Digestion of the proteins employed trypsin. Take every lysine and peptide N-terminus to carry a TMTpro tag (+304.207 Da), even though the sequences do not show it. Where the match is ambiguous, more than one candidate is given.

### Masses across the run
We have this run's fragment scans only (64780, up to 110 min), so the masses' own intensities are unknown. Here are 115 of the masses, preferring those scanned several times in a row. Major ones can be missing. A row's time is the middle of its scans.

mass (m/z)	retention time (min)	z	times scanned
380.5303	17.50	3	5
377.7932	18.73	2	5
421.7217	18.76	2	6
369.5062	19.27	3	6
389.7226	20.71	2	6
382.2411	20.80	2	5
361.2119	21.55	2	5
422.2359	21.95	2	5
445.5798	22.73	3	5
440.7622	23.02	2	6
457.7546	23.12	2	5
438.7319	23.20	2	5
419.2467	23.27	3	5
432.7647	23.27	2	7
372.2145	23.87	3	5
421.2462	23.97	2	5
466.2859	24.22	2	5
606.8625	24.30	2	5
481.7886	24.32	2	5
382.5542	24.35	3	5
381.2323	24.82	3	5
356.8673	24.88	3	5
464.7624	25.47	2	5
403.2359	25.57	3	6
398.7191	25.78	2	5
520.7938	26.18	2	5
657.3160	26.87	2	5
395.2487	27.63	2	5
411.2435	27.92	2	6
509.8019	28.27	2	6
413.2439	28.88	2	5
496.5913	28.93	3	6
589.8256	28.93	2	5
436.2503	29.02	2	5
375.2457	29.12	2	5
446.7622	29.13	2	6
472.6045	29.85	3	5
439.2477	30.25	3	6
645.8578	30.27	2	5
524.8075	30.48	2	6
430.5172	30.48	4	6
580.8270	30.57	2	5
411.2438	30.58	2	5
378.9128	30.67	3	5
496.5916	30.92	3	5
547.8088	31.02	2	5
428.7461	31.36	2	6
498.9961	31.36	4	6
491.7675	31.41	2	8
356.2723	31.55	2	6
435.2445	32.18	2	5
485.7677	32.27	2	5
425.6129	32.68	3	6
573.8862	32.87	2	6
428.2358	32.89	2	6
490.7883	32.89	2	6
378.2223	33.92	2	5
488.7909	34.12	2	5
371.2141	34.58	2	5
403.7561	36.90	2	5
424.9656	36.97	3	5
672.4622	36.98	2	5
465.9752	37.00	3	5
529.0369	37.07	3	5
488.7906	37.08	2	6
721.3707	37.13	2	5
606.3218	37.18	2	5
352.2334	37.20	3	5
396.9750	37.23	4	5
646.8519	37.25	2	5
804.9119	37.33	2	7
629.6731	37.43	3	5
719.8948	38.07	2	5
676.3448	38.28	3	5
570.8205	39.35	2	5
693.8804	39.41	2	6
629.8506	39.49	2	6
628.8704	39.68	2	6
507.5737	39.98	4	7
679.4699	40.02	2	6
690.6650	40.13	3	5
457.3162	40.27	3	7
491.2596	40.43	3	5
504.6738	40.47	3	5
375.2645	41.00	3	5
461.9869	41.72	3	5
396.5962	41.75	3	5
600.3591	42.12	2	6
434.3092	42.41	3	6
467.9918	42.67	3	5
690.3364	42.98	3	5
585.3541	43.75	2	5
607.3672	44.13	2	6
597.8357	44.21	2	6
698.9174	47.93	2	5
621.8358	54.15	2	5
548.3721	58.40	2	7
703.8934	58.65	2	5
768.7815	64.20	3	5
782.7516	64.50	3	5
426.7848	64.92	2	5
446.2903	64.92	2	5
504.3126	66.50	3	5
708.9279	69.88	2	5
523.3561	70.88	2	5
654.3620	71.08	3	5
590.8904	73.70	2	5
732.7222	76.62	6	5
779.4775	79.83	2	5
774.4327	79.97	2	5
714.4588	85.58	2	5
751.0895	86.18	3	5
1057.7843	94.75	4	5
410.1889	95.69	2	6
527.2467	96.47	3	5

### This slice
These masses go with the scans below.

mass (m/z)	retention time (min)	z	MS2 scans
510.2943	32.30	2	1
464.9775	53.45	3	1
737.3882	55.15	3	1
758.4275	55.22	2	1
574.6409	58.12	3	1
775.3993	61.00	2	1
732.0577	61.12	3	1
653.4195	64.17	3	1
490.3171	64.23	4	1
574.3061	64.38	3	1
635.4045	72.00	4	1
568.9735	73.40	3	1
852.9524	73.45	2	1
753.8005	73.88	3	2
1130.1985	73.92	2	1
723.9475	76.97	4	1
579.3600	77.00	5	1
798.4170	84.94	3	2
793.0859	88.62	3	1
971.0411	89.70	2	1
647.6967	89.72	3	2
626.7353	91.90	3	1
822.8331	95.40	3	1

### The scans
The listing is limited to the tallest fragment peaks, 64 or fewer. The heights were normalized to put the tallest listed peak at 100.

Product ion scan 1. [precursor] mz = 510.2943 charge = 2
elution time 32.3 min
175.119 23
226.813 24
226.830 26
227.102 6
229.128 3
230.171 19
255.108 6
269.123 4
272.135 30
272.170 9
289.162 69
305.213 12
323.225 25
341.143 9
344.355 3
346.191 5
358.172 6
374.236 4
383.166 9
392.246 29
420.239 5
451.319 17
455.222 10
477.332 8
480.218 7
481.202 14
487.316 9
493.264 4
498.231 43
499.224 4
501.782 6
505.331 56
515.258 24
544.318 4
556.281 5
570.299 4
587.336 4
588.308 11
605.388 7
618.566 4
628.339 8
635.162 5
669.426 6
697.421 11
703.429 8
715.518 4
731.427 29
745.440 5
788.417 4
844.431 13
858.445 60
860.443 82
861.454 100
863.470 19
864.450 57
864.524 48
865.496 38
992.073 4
Best hit: SIEGGPR, 45%
Assigned peaks: 175.119 -> y1; 272.170 -> y2; 305.213 -> intact tag; 341.143 -> internal-EGGP; 392.246 -> b1; 477.332 -> a2; 487.316 -> b2-H2O; 498.231 -> y5-NH3; 501.782 -> prec-NH3^2; 505.331 -> b2; 515.258 -> y5; 628.339 -> y6

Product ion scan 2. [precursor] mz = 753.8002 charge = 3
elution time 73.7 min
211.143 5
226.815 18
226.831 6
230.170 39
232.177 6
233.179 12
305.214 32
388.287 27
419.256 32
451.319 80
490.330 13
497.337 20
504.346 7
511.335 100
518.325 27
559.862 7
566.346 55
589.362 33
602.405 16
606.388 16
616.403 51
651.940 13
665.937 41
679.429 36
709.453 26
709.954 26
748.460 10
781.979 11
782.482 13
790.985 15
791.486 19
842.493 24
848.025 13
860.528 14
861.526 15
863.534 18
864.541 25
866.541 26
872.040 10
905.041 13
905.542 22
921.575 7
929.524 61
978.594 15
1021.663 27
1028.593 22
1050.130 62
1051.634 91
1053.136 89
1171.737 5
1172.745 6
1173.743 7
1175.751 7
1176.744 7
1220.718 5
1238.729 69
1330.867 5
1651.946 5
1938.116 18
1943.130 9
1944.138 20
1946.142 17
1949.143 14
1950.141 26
Best hit: NVAKPLVSYIDK, 99%
Assigned peaks: 211.143 -> internal-PL; 305.214 -> intact tag; 419.256 -> b1; 451.319 -> y1; 490.330 -> a2; 504.346 -> internal-AK; 511.335 -> b4^2; 518.325 -> b2; 559.862 -> b5^2; 566.346 -> y2; 589.362 -> b3; 616.403 -> b6^2; 665.937 -> b7^2; 679.429 -> y3; 709.453 -> b8^2; 709.954 -> b8^2 13C; 781.979 -> b9-H2O^2; 782.482 -> b9-H2O^2 13C; 790.985 -> b9^2; 791.486 -> b9^2 13C; 842.493 -> y4; 905.041 -> b11^2; 905.542 -> b11^2 13C; 929.524 -> y5; 1021.663 -> b4; 1028.593 -> y6; 1220.718 -> y8-H2O; 1238.729 -> y8; 1330.867 -> b7

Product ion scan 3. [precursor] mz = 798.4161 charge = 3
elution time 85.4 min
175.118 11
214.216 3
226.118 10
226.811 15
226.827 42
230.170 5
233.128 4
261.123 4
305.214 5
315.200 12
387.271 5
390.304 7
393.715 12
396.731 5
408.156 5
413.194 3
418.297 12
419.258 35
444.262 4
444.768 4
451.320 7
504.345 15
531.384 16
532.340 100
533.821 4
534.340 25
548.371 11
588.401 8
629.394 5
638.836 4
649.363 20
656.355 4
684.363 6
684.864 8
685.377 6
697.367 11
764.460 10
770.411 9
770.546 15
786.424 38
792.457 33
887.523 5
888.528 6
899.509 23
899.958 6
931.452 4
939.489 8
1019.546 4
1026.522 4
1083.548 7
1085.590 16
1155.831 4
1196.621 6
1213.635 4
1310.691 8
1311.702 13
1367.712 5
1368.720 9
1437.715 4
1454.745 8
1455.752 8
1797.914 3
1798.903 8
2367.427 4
Best hit: NIPYM[+15.9949]SGPQWLHDFVLR, 99%
Assigned peaks: 175.118 -> y1; 226.118 -> internal-PQ; 233.128 -> internal-PY-CO; 261.123 -> internal-PY; 305.214 -> intact tag; 387.271 -> y3; 393.715 -> y6^2; 408.156 -> internal-PYM[+15.9949]; 419.258 -> b1; 504.345 -> a2; 532.340 -> b2; 534.340 -> y4; 629.394 -> b3; 649.363 -> y5; 684.363 -> y11^2; 684.864 -> y11^2 13C; 764.460 -> a4; 786.424 -> y6; 792.457 -> b4; 899.509 -> y7; 931.452 -> y15^2; 939.489 -> b5; 1019.546 -> b7-CH4SO; 1026.522 -> b6; 1083.548 -> b7; 1085.590 -> y8; 1196.621 -> y9-NH3; 1213.635 -> y9; 1310.691 -> y10; 1367.712 -> y11; 1437.715 -> y12-NH3; 1454.745 -> y12; 1455.752 -> y12 13C; 1797.914 -> y15-CH4SO

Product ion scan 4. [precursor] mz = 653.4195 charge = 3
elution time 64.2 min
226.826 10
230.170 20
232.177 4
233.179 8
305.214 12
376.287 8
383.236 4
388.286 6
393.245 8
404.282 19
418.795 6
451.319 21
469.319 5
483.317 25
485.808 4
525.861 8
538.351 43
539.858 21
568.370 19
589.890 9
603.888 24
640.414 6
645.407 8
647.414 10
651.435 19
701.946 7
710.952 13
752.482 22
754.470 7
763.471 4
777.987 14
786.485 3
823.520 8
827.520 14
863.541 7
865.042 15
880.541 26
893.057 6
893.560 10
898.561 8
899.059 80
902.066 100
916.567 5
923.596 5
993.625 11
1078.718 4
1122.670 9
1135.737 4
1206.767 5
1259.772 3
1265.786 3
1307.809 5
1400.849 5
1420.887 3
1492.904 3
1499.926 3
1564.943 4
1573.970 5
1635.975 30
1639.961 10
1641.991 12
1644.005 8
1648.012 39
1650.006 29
Best hit: VKELGATLSK, 50%; or VKEIGATLSK, 50%
I/L variants: identical fragment masses.
Assigned peaks for the leading candidate: 305.214 -> intact tag; 376.287 -> a1; 404.282 -> b1; 418.795 -> b2^2; 451.319 -> y1; 483.317 -> b3^2; 538.351 -> y2; 539.858 -> b4^2; 568.370 -> b5^2; 603.888 -> b6^2; 645.407 -> b7-H2O^2; 647.414 -> prec-H2O^3; 651.435 -> y3; 701.946 -> b8-H2O^2; 710.952 -> b8^2; 752.482 -> y4; 754.470 -> b9^2; 777.987 -> y9^2; 823.520 -> y5; 880.541 -> y6; 993.625 -> y7; 1078.718 -> b4; 1122.670 -> y8; 1135.737 -> b5; 1206.767 -> b6; 1307.809 -> b7; 1420.887 -> b8

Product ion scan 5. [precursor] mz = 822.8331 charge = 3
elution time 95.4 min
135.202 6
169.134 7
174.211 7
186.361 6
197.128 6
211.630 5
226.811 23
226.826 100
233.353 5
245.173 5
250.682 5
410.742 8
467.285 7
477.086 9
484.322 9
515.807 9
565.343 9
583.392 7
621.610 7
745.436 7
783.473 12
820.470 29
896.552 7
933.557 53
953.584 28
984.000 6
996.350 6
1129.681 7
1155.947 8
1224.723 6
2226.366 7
Best hit: LTTAELPVIASLGIAEVPVIR, 90%
Assigned peaks: 484.322 -> y4; 583.392 -> y5; 783.473 -> y7; 820.470 -> b5; 896.552 -> y8; 933.557 -> b6; 953.584 -> y9; 1129.681 -> b8; 1224.723 -> y12

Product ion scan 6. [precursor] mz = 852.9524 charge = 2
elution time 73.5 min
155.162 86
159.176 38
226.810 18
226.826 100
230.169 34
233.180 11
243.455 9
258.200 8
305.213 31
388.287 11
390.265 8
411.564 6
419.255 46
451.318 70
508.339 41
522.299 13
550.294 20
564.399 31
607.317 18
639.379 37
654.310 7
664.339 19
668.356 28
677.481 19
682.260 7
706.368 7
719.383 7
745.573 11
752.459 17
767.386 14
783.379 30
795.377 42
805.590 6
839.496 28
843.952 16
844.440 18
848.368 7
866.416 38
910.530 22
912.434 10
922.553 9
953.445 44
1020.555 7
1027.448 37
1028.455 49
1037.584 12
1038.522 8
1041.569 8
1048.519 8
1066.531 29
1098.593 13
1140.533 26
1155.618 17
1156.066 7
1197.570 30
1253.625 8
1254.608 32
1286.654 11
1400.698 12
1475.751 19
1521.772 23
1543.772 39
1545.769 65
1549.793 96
Best hit: NMGGMASLMGK, 90%
Assigned peaks: 305.213 -> intact tag; 419.255 -> b1; 451.318 -> y1; 508.339 -> y2; 522.299 -> a2; 550.294 -> b2; 607.317 -> b3; 639.379 -> y3; 664.339 -> b4; 752.459 -> y4; 767.386 -> a5; 795.377 -> b5; 839.496 -> y5; 843.952 -> prec-H2O^2; 844.440 -> prec-NH3^2; 866.416 -> b6; 910.530 -> y6; 953.445 -> b7; 1041.569 -> y7; 1048.519 -> b8-H2O; 1066.531 -> b8; 1098.593 -> y8; 1155.618 -> y9; 1197.570 -> b9; 1286.654 -> y10

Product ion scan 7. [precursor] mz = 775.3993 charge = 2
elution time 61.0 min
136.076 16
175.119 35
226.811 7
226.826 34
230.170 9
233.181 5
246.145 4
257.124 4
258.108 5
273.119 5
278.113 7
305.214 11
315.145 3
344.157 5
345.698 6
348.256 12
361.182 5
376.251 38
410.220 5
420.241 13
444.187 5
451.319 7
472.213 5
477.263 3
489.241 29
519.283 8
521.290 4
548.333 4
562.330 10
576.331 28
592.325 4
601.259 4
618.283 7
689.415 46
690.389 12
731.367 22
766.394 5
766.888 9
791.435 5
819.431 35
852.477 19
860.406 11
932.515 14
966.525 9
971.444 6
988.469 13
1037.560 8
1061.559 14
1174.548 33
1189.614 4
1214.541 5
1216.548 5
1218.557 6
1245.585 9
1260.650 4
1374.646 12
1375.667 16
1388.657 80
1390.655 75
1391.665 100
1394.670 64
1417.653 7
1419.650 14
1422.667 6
Best hit: AWQEIEQADR, 99%
Assigned peaks: 175.119 -> y1; 273.119 -> y2-NH3; 305.214 -> intact tag; 344.157 -> y3-NH3; 348.256 -> a1; 361.182 -> y3; 376.251 -> b1; 444.187 -> internal-WQE; 472.213 -> y4-NH3; 489.241 -> y4; 562.330 -> b2; 601.259 -> y5-NH3; 618.283 -> y5; 690.389 -> b3; 731.367 -> y6; 766.394 -> prec-H2O^2; 766.888 -> prec-NH3^2; 791.435 -> a4; 819.431 -> b4; 860.406 -> y7; 932.515 -> b5; 971.444 -> y8-NH3; 988.469 -> y8; 1061.559 -> b6; 1174.548 -> y9; 1189.614 -> b7; 1260.650 -> b8

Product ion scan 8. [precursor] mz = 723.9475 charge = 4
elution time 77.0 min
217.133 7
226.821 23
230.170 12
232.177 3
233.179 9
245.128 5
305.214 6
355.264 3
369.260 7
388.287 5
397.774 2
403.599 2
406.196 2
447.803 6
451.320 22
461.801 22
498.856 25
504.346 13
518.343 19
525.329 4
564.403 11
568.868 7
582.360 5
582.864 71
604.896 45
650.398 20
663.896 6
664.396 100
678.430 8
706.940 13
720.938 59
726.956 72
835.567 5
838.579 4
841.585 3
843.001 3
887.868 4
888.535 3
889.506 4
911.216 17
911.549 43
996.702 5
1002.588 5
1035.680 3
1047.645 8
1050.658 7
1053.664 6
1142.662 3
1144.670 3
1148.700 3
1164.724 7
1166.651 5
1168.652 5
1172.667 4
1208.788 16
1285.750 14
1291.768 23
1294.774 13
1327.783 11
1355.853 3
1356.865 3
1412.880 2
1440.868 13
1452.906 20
Best hit: KGQIEYIPFPDKLK, 99%
Assigned peaks: 217.133 -> internal-PF-CO; 245.128 -> internal-PF; 305.214 -> intact tag; 369.260 -> b1^2; 397.774 -> b2^2; 403.599 -> y5^3; 406.196 -> internal-IEY; 451.320 -> y1; 461.801 -> b3^2; 498.856 -> y3^2; 518.343 -> b4^2; 564.403 -> y2; 582.864 -> b5^2; 604.896 -> y5^2; 664.396 -> b6^2; 678.430 -> y6^2; 720.938 -> b7^2; 726.956 -> y7^2; 843.001 -> b9^2; 889.506 -> internal-PFPDK; 996.702 -> y3; 1002.588 -> internal-PFPDKL; 1035.680 -> b4; 1164.724 -> b5; 1208.788 -> y5; 1327.783 -> b6; 1355.853 -> y6; 1356.865 -> y6 13C; 1412.880 -> a7; 1440.868 -> b7; 1452.906 -> y7

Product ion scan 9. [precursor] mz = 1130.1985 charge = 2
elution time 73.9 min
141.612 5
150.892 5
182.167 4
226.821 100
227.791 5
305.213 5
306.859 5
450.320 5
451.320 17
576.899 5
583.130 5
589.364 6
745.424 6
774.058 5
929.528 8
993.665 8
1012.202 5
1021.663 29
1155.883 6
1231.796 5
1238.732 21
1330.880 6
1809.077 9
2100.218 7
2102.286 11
The same neutral mass as scan 2, at another charge and at about the same time. Recurring here: scan 2's b3, b4, b7, y1, y5 and y8.
Best hit: NVAKPLVSYIDK, 90%
Assigned peaks: 305.213 -> intact tag; 451.320 -> y1; 589.364 -> b3; 929.528 -> y5; 993.665 -> a4; 1021.663 -> b4; 1231.796 -> b6; 1238.732 -> y8; 1330.880 -> b7; 1809.077 -> b11

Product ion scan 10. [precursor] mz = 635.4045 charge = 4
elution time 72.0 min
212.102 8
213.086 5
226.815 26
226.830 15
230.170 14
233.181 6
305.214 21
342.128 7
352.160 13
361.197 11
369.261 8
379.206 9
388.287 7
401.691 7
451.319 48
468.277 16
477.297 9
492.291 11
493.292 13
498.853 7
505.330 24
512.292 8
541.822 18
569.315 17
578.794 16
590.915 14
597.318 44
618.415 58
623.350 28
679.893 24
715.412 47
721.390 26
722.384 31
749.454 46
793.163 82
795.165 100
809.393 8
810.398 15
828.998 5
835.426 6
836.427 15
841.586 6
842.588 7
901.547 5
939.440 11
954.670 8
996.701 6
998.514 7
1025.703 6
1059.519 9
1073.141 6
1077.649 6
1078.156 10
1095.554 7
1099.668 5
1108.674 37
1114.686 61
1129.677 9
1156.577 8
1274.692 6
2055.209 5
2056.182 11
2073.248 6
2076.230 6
Best hit: KSEEYLAILKK, 99%
Assigned peaks: 305.214 -> intact tag; 369.261 -> b1^2; 451.319 -> y1; 477.297 -> b3^2; 498.853 -> y3^2; 541.822 -> b4^2; 590.915 -> y5^2; 623.350 -> b5^2; 679.893 -> b6^2; 715.412 -> b7^2; 901.547 -> y10^2; 996.701 -> y3

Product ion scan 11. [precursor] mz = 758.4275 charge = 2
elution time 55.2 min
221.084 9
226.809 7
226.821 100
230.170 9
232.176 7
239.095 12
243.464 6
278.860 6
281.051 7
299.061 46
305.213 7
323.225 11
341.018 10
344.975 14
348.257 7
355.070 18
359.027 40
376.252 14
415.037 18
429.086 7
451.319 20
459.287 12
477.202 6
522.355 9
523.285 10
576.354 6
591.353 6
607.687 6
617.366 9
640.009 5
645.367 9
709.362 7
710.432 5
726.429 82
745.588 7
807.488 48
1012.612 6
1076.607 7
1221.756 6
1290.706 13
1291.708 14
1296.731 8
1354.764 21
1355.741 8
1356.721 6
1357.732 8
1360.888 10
Best hit: AM[+15.9949]WPSTAK, 99%
Assigned peaks: 305.213 -> intact tag; 348.257 -> a1; 376.252 -> b1; 451.319 -> y1; 459.287 -> b2-CH4SO; 522.355 -> y2; 523.285 -> b2; 645.367 -> b3-CH4SO; 709.362 -> b3; 710.432 -> y4; 726.429 -> prec-CH4SO^2; 807.488 -> y5; 1076.607 -> y7-CH4SO

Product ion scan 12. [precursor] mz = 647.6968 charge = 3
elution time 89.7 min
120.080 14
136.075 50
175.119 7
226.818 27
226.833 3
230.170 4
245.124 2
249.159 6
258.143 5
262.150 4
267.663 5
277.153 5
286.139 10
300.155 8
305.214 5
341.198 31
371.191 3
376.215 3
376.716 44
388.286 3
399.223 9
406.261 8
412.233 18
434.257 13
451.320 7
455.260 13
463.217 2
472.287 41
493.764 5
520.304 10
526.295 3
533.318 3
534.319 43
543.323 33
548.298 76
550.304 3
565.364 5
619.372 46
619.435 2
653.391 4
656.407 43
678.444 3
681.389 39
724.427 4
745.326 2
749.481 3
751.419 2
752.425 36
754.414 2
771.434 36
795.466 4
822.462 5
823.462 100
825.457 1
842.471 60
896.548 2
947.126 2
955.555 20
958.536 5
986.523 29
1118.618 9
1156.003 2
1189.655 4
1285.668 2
Best hit: TQFAAYLADLAPLSR, 99%
Assigned peaks: 120.080 -> F immonium; 136.075 -> Y immonium; 175.119 -> y1; 245.124 -> y2-NH3; 249.159 -> internal-YL-CO; 262.150 -> y2; 277.153 -> internal-YL; 300.155 -> internal-LAD; 305.214 -> intact tag; 371.191 -> internal-ADLA; 406.261 -> b1; 455.260 -> y4-NH3; 463.217 -> internal-YLAD; 472.287 -> y4; 526.295 -> y5-NH3; 534.319 -> b2; 543.323 -> y5; 653.391 -> a3; 656.407 -> y6; 681.389 -> b3; 724.427 -> a4; 752.425 -> b4; 754.414 -> y7-NH3; 771.434 -> y7; 795.466 -> a5; 823.462 -> b5; 842.471 -> y8; 955.555 -> y9; 958.536 -> a6; 986.523 -> b6; 1118.618 -> y10; 1189.655 -> y11; 1285.668 -> b9

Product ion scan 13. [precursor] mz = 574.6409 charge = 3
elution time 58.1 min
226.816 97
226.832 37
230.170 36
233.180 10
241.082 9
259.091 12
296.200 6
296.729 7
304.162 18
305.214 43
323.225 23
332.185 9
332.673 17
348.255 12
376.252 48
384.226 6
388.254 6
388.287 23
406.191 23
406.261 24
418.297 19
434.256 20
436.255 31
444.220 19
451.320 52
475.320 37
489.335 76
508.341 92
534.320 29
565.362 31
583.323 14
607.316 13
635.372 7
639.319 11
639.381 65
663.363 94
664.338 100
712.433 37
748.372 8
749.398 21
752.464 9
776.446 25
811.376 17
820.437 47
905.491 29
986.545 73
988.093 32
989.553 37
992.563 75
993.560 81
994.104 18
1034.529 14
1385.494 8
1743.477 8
Best hit: NMGGM[+15.9949]ASLMGK isolated at M+1, 99%
Assigned peaks: 305.214 -> intact tag; 451.320 -> y1; 508.341 -> y2; 607.316 -> b3; 639.381 -> y3; 664.338 -> b4; 752.464 -> y4; 811.376 -> b5

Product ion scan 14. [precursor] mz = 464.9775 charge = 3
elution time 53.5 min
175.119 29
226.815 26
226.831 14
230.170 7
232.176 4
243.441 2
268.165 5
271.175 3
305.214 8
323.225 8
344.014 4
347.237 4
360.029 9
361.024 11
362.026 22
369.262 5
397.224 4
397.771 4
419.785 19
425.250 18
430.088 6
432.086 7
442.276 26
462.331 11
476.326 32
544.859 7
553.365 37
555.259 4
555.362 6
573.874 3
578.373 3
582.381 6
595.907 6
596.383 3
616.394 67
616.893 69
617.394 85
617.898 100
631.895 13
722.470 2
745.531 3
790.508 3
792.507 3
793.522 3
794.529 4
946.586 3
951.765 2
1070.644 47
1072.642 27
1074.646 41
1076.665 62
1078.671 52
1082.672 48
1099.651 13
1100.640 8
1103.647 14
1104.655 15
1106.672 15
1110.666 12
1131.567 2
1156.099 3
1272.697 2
Best hit: KTLPGLR, 95%
Assigned peaks: 175.119 -> y1; 271.175 -> y2-NH3; 305.214 -> intact tag; 369.262 -> b1^2; 419.785 -> b2^2; 425.250 -> y4-NH3; 442.276 -> y4; 476.326 -> b3^2; 553.365 -> b5^2; 555.362 -> y5

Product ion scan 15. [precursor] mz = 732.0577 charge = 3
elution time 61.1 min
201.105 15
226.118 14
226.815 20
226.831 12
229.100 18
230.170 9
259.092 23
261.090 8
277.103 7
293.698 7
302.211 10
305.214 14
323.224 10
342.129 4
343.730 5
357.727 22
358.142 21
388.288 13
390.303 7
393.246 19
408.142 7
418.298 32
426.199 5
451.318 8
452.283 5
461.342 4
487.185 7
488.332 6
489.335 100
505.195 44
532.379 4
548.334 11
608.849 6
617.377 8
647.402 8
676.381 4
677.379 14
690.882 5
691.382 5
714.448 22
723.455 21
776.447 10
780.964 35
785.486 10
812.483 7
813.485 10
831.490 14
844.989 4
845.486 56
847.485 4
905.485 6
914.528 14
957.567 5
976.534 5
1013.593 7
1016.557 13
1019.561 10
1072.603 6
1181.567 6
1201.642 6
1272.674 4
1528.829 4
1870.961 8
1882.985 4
Best hit: LAPQAEVKDEPMEE, 99%
Assigned peaks: 201.105 -> internal-PM-CO; 226.118 -> internal-PQ; 229.100 -> internal-PM; 259.092 -> y2-H2O; 261.090 -> internal-ME; 277.103 -> y2; 305.214 -> intact tag; 342.129 -> internal-DEP; 358.142 -> internal-EPM; 390.303 -> a1; 408.142 -> y3; 418.298 -> b1; 426.199 -> internal-PQAE; 461.342 -> a2; 487.185 -> y4-H2O; 489.335 -> b2; 505.195 -> y4; 532.379 -> internal-VK; 548.334 -> internal-KD; 647.402 -> internal-VKD; 677.379 -> internal-KDE; 714.448 -> b4; 723.455 -> b8^2; 776.447 -> internal-EVKD; 780.964 -> b9^2; 785.486 -> b5; 845.486 -> b10^2; 914.528 -> b6; 957.567 -> internal-PQAEVK; 1013.593 -> b7; 1181.567 -> y7

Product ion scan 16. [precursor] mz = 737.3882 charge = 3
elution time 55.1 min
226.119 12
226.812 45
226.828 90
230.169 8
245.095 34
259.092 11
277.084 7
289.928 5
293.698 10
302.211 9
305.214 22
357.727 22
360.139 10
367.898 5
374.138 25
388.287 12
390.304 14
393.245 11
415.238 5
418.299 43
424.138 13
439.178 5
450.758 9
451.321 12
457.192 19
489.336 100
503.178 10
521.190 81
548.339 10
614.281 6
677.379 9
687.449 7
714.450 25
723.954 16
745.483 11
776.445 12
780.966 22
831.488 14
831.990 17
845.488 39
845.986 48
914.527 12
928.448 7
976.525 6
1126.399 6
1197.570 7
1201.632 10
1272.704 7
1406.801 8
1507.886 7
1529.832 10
Against scan 15, the neutral mass is about 15.99 Da heavier. Shared peaks include that scan's b1, b2, b4, b6, b9^2 and b10^2. Moved by the same mass: scan 15's y3 to 424.138, y4 to 521.190, y7 to 1197.570.
Best hit: LAPQAEVKDEPM[+15.9949]EE, 99%
Assigned peaks: 259.092 -> y2-H2O; 305.214 -> intact tag; 360.139 -> y3-CH4SO; 374.138 -> internal-EPM[+15.9949]; 390.304 -> a1; 418.299 -> b1; 424.138 -> y3; 457.192 -> y4-CH4SO; 489.336 -> b2; 503.178 -> y4-H2O; 521.190 -> y4; 677.379 -> internal-KDE; 714.450 -> b4; 776.445 -> internal-EVKD; 780.966 -> b9^2; 845.488 -> b10^2; 845.986 -> b10^2 13C; 914.527 -> b6; 1197.570 -> y7

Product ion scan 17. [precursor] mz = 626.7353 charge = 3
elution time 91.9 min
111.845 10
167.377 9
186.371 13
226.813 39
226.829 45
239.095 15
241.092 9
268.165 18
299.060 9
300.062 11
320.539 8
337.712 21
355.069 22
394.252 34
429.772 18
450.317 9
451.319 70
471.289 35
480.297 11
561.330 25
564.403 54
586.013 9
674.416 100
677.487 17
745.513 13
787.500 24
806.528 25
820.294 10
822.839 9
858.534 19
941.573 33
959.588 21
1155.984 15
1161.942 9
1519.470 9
Best hit: QAGILATIELLK, 99%
Assigned peaks: 451.319 -> y1; 561.330 -> b3; 564.403 -> y2; 674.416 -> b4; 677.487 -> y3; 787.500 -> b5; 806.528 -> y4; 858.534 -> b6; 941.573 -> b7-H2O; 959.588 -> b7

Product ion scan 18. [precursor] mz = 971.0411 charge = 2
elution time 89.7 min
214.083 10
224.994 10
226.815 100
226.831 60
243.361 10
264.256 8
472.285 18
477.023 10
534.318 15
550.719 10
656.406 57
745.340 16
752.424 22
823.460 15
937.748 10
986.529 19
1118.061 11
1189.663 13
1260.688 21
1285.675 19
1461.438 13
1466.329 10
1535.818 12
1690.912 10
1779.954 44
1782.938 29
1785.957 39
Same neutral mass as scan 12, at another charge and at about the same time. Recurring here: that scan's b2, b4, b5, b6, b9, y4, y6 and y11.
Best hit: TQFAAYLADLAPLSR, 99%
Assigned peaks: 472.285 -> y4; 534.318 -> b2; 656.406 -> y6; 752.424 -> b4; 823.460 -> b5; 986.529 -> b6; 1189.663 -> y11; 1260.688 -> y12; 1285.675 -> b9; 1535.818 -> y14

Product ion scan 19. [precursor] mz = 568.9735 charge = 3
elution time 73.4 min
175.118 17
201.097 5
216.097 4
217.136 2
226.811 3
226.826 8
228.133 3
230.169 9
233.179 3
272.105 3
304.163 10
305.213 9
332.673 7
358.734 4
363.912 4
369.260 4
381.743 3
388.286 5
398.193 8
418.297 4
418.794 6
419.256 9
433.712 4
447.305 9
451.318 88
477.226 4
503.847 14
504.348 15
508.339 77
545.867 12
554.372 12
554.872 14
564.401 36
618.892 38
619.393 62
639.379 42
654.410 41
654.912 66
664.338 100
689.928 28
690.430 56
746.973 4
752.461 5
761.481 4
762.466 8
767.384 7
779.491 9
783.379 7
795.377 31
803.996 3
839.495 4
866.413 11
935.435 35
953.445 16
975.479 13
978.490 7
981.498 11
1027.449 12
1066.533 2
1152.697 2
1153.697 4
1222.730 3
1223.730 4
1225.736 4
Same neutral mass as scan 6, at another charge and at about the same time. The peaks in common include that scan's b6, b7, b8, y1, y2, y3, y4 and y5.
Best hit: NMGGMASLMGK, 99%
Assigned peaks: 305.213 -> intact tag; 419.256 -> b1; 451.318 -> y1; 508.339 -> y2; 639.379 -> y3; 664.338 -> b4; 752.461 -> y4; 767.384 -> a5; 795.377 -> b5; 839.495 -> y5; 866.413 -> b6; 935.435 -> b7-H2O; 953.445 -> b7; 1066.533 -> b8

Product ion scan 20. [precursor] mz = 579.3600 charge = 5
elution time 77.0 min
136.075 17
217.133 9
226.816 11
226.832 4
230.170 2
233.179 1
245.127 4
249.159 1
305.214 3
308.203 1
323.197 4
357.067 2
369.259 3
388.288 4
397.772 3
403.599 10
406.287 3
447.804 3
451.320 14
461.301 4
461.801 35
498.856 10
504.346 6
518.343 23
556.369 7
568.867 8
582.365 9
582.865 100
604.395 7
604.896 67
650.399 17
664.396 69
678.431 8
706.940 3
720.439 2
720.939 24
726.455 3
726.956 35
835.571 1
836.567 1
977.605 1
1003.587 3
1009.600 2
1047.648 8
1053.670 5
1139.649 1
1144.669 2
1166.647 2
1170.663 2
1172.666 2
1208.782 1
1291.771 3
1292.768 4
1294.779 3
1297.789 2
Same neutral mass as scan 8, at another charge and at about the same time. Shared peaks include scan 8's b7^2, y1, y3^2, y5, y5^2, y5^3, y6^2 and y7^2.
Best hit: KGQIEYIPFPDKLK, 99%
Assigned peaks: 136.075 -> Y immonium; 217.133 -> internal-PF-CO; 245.127 -> internal-PF; 305.214 -> intact tag; 369.259 -> b1^2; 397.772 -> b2^2; 403.599 -> y5^3; 451.320 -> y1; 461.801 -> b3^2; 498.856 -> y3^2; 518.343 -> b4^2; 556.369 -> y4^2; 582.865 -> b5^2; 604.896 -> y5^2; 664.396 -> b6^2; 678.431 -> y6^2; 720.939 -> b7^2; 726.956 -> y7^2; 1208.782 -> y5

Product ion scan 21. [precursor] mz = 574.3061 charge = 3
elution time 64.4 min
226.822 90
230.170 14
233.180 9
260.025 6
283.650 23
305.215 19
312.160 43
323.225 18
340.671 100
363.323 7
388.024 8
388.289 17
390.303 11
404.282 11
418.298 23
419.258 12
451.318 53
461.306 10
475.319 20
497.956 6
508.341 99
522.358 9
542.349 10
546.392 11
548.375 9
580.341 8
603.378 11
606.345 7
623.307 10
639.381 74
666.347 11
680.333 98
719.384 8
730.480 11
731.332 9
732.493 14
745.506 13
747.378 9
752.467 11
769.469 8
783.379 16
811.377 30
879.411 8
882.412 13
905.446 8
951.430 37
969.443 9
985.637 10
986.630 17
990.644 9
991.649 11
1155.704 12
Relative to scan 19, the neutral mass is about 16.00 Da heavier. The peaks in common include that scan's b1, y1, y2, y3 and y4. Shifted by that mass: that scan's b4 to 680.333, b5 to 811.377, b6 to 882.412, b7 to 969.443.
Best hit: NM[+15.9949]GGMASLMGK, 99%
Assigned peaks: 305.215 -> intact tag; 419.258 -> b1; 451.318 -> y1; 508.341 -> y2; 623.307 -> b3; 639.381 -> y3; 680.333 -> b4; 747.378 -> b5-CH4SO; 752.467 -> y4; 783.379 -> a5; 811.377 -> b5; 882.412 -> b6; 905.446 -> b7-CH4SO; 951.430 -> b7-H2O; 969.443 -> b7

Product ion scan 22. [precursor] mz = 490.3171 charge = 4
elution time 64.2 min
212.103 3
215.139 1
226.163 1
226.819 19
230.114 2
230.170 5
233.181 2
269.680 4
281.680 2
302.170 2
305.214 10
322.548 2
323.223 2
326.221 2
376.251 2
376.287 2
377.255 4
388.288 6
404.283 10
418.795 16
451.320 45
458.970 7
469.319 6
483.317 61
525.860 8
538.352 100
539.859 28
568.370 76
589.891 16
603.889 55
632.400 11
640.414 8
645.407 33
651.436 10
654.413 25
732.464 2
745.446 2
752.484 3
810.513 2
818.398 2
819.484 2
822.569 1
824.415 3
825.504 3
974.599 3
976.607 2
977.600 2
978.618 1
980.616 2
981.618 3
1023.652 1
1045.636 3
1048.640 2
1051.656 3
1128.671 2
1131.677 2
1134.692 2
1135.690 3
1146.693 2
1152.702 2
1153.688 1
Best hit: VKELGATLSK, 50%; or VKEIGATLSK, 50%
I/L variants: identical fragment masses.
Assigned peaks for the leading candidate: 212.103 -> internal-GAT-H2O; 215.139 -> internal-TL; 226.163 -> y1^2; 230.114 -> internal-GAT; 269.680 -> y2^2; 302.170 -> internal-TLS; 305.214 -> intact tag; 326.221 -> y3^2; 376.287 -> a1; 404.283 -> b1; 418.795 -> b2^2; 451.320 -> y1; 483.317 -> b3^2; 538.352 -> y2; 539.859 -> b4^2; 568.370 -> b5^2; 603.889 -> b6^2; 645.407 -> b7-H2O^2; 651.436 -> y3; 654.413 -> b7^2; 752.484 -> y4; 976.607 -> y7-NH3

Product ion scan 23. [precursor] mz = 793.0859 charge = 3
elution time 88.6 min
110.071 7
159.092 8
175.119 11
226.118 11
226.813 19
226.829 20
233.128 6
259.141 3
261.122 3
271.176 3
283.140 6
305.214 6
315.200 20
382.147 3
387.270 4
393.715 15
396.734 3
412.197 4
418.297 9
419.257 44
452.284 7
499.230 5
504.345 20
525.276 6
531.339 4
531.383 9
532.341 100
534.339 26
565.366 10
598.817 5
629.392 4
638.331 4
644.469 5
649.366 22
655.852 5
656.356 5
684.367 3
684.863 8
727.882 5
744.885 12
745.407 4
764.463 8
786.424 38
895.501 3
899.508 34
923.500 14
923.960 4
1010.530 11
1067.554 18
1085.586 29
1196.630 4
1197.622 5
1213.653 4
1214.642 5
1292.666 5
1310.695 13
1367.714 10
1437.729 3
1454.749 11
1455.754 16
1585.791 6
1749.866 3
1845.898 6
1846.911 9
Against scan 3, this peptide measures about 15.99 Da lighter. Recurring here: that scan's y6^2, y7, y8, y9, y10, y11, y11^2 and y12. Shifted by that mass: scan 3's b5 to 923.500, b6 to 1010.530, b7 to 1067.554.
Best hit: NIPYMSGPQWLHDFVLR, 99%
Assigned peaks: 110.071 -> H immonium; 159.092 -> W immonium; 175.119 -> y1; 226.118 -> internal-PQ; 233.128 -> internal-PY-CO; 261.122 -> internal-PY; 271.176 -> y2-NH3; 283.140 -> internal-GPQ; 305.214 -> intact tag; 387.270 -> y3; 393.715 -> y6^2; 412.197 -> internal-PQW; 419.257 -> b1; 499.230 -> internal-HDFV; 504.345 -> a2; 532.341 -> b2; 534.339 -> y4; 598.817 -> y9-NH3^2; 629.392 -> b3; 649.366 -> y5; 655.852 -> y10^2; 656.356 -> y10^2 13C; 684.367 -> y11^2; 727.882 -> y12^2; 786.424 -> y6; 895.501 -> a5; 899.508 -> y7; 923.500 -> b5; 1010.530 -> b6; 1067.554 -> b7; 1085.586 -> y8; 1196.630 -> y9-NH3; 1213.653 -> y9; 1292.666 -> b9; 1310.695 -> y10; 1367.714 -> y11; 1437.729 -> y12-NH3; 1454.749 -> y12; 1455.754 -> y12 13C; 1585.791 -> y13; 1845.898 -> y15; 1846.911 -> y15 13C

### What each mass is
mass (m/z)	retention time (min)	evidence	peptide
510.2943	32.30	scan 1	SIEGGPR (only a guess)
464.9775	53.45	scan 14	KTLPGLR
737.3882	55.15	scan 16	LAPQAEVKDEPM[+15.9949]EE
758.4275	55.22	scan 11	AM[+15.9949]WPSTAK
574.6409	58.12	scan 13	NMGGM[+15.9949]ASLMGK isolated at M+1
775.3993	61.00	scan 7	AWQEIEQADR
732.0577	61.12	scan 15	LAPQAEVKDEPMEE
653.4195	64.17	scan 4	VKELGATLSK (I or L uncertain)
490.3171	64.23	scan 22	VKELGATLSK (I or L uncertain)
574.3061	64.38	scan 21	NM[+15.9949]GGMASLMGK
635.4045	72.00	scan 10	KSEEYLAILKK
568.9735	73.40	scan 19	NMGGMASLMGK
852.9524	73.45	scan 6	NMGGMASLMGK
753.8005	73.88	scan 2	NVAKPLVSYIDK
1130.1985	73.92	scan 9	NVAKPLVSYIDK
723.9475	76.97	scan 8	KGQIEYIPFPDKLK
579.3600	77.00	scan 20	KGQIEYIPFPDKLK
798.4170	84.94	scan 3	NIPYM[+15.9949]SGPQWLHDFVLR
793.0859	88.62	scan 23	NIPYMSGPQWLHDFVLR
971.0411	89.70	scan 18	TQFAAYLADLAPLSR
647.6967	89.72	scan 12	TQFAAYLADLAPLSR
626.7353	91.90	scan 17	QAGILATIELLK
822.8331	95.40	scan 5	LTTAELPVIASLGIAEVPVIR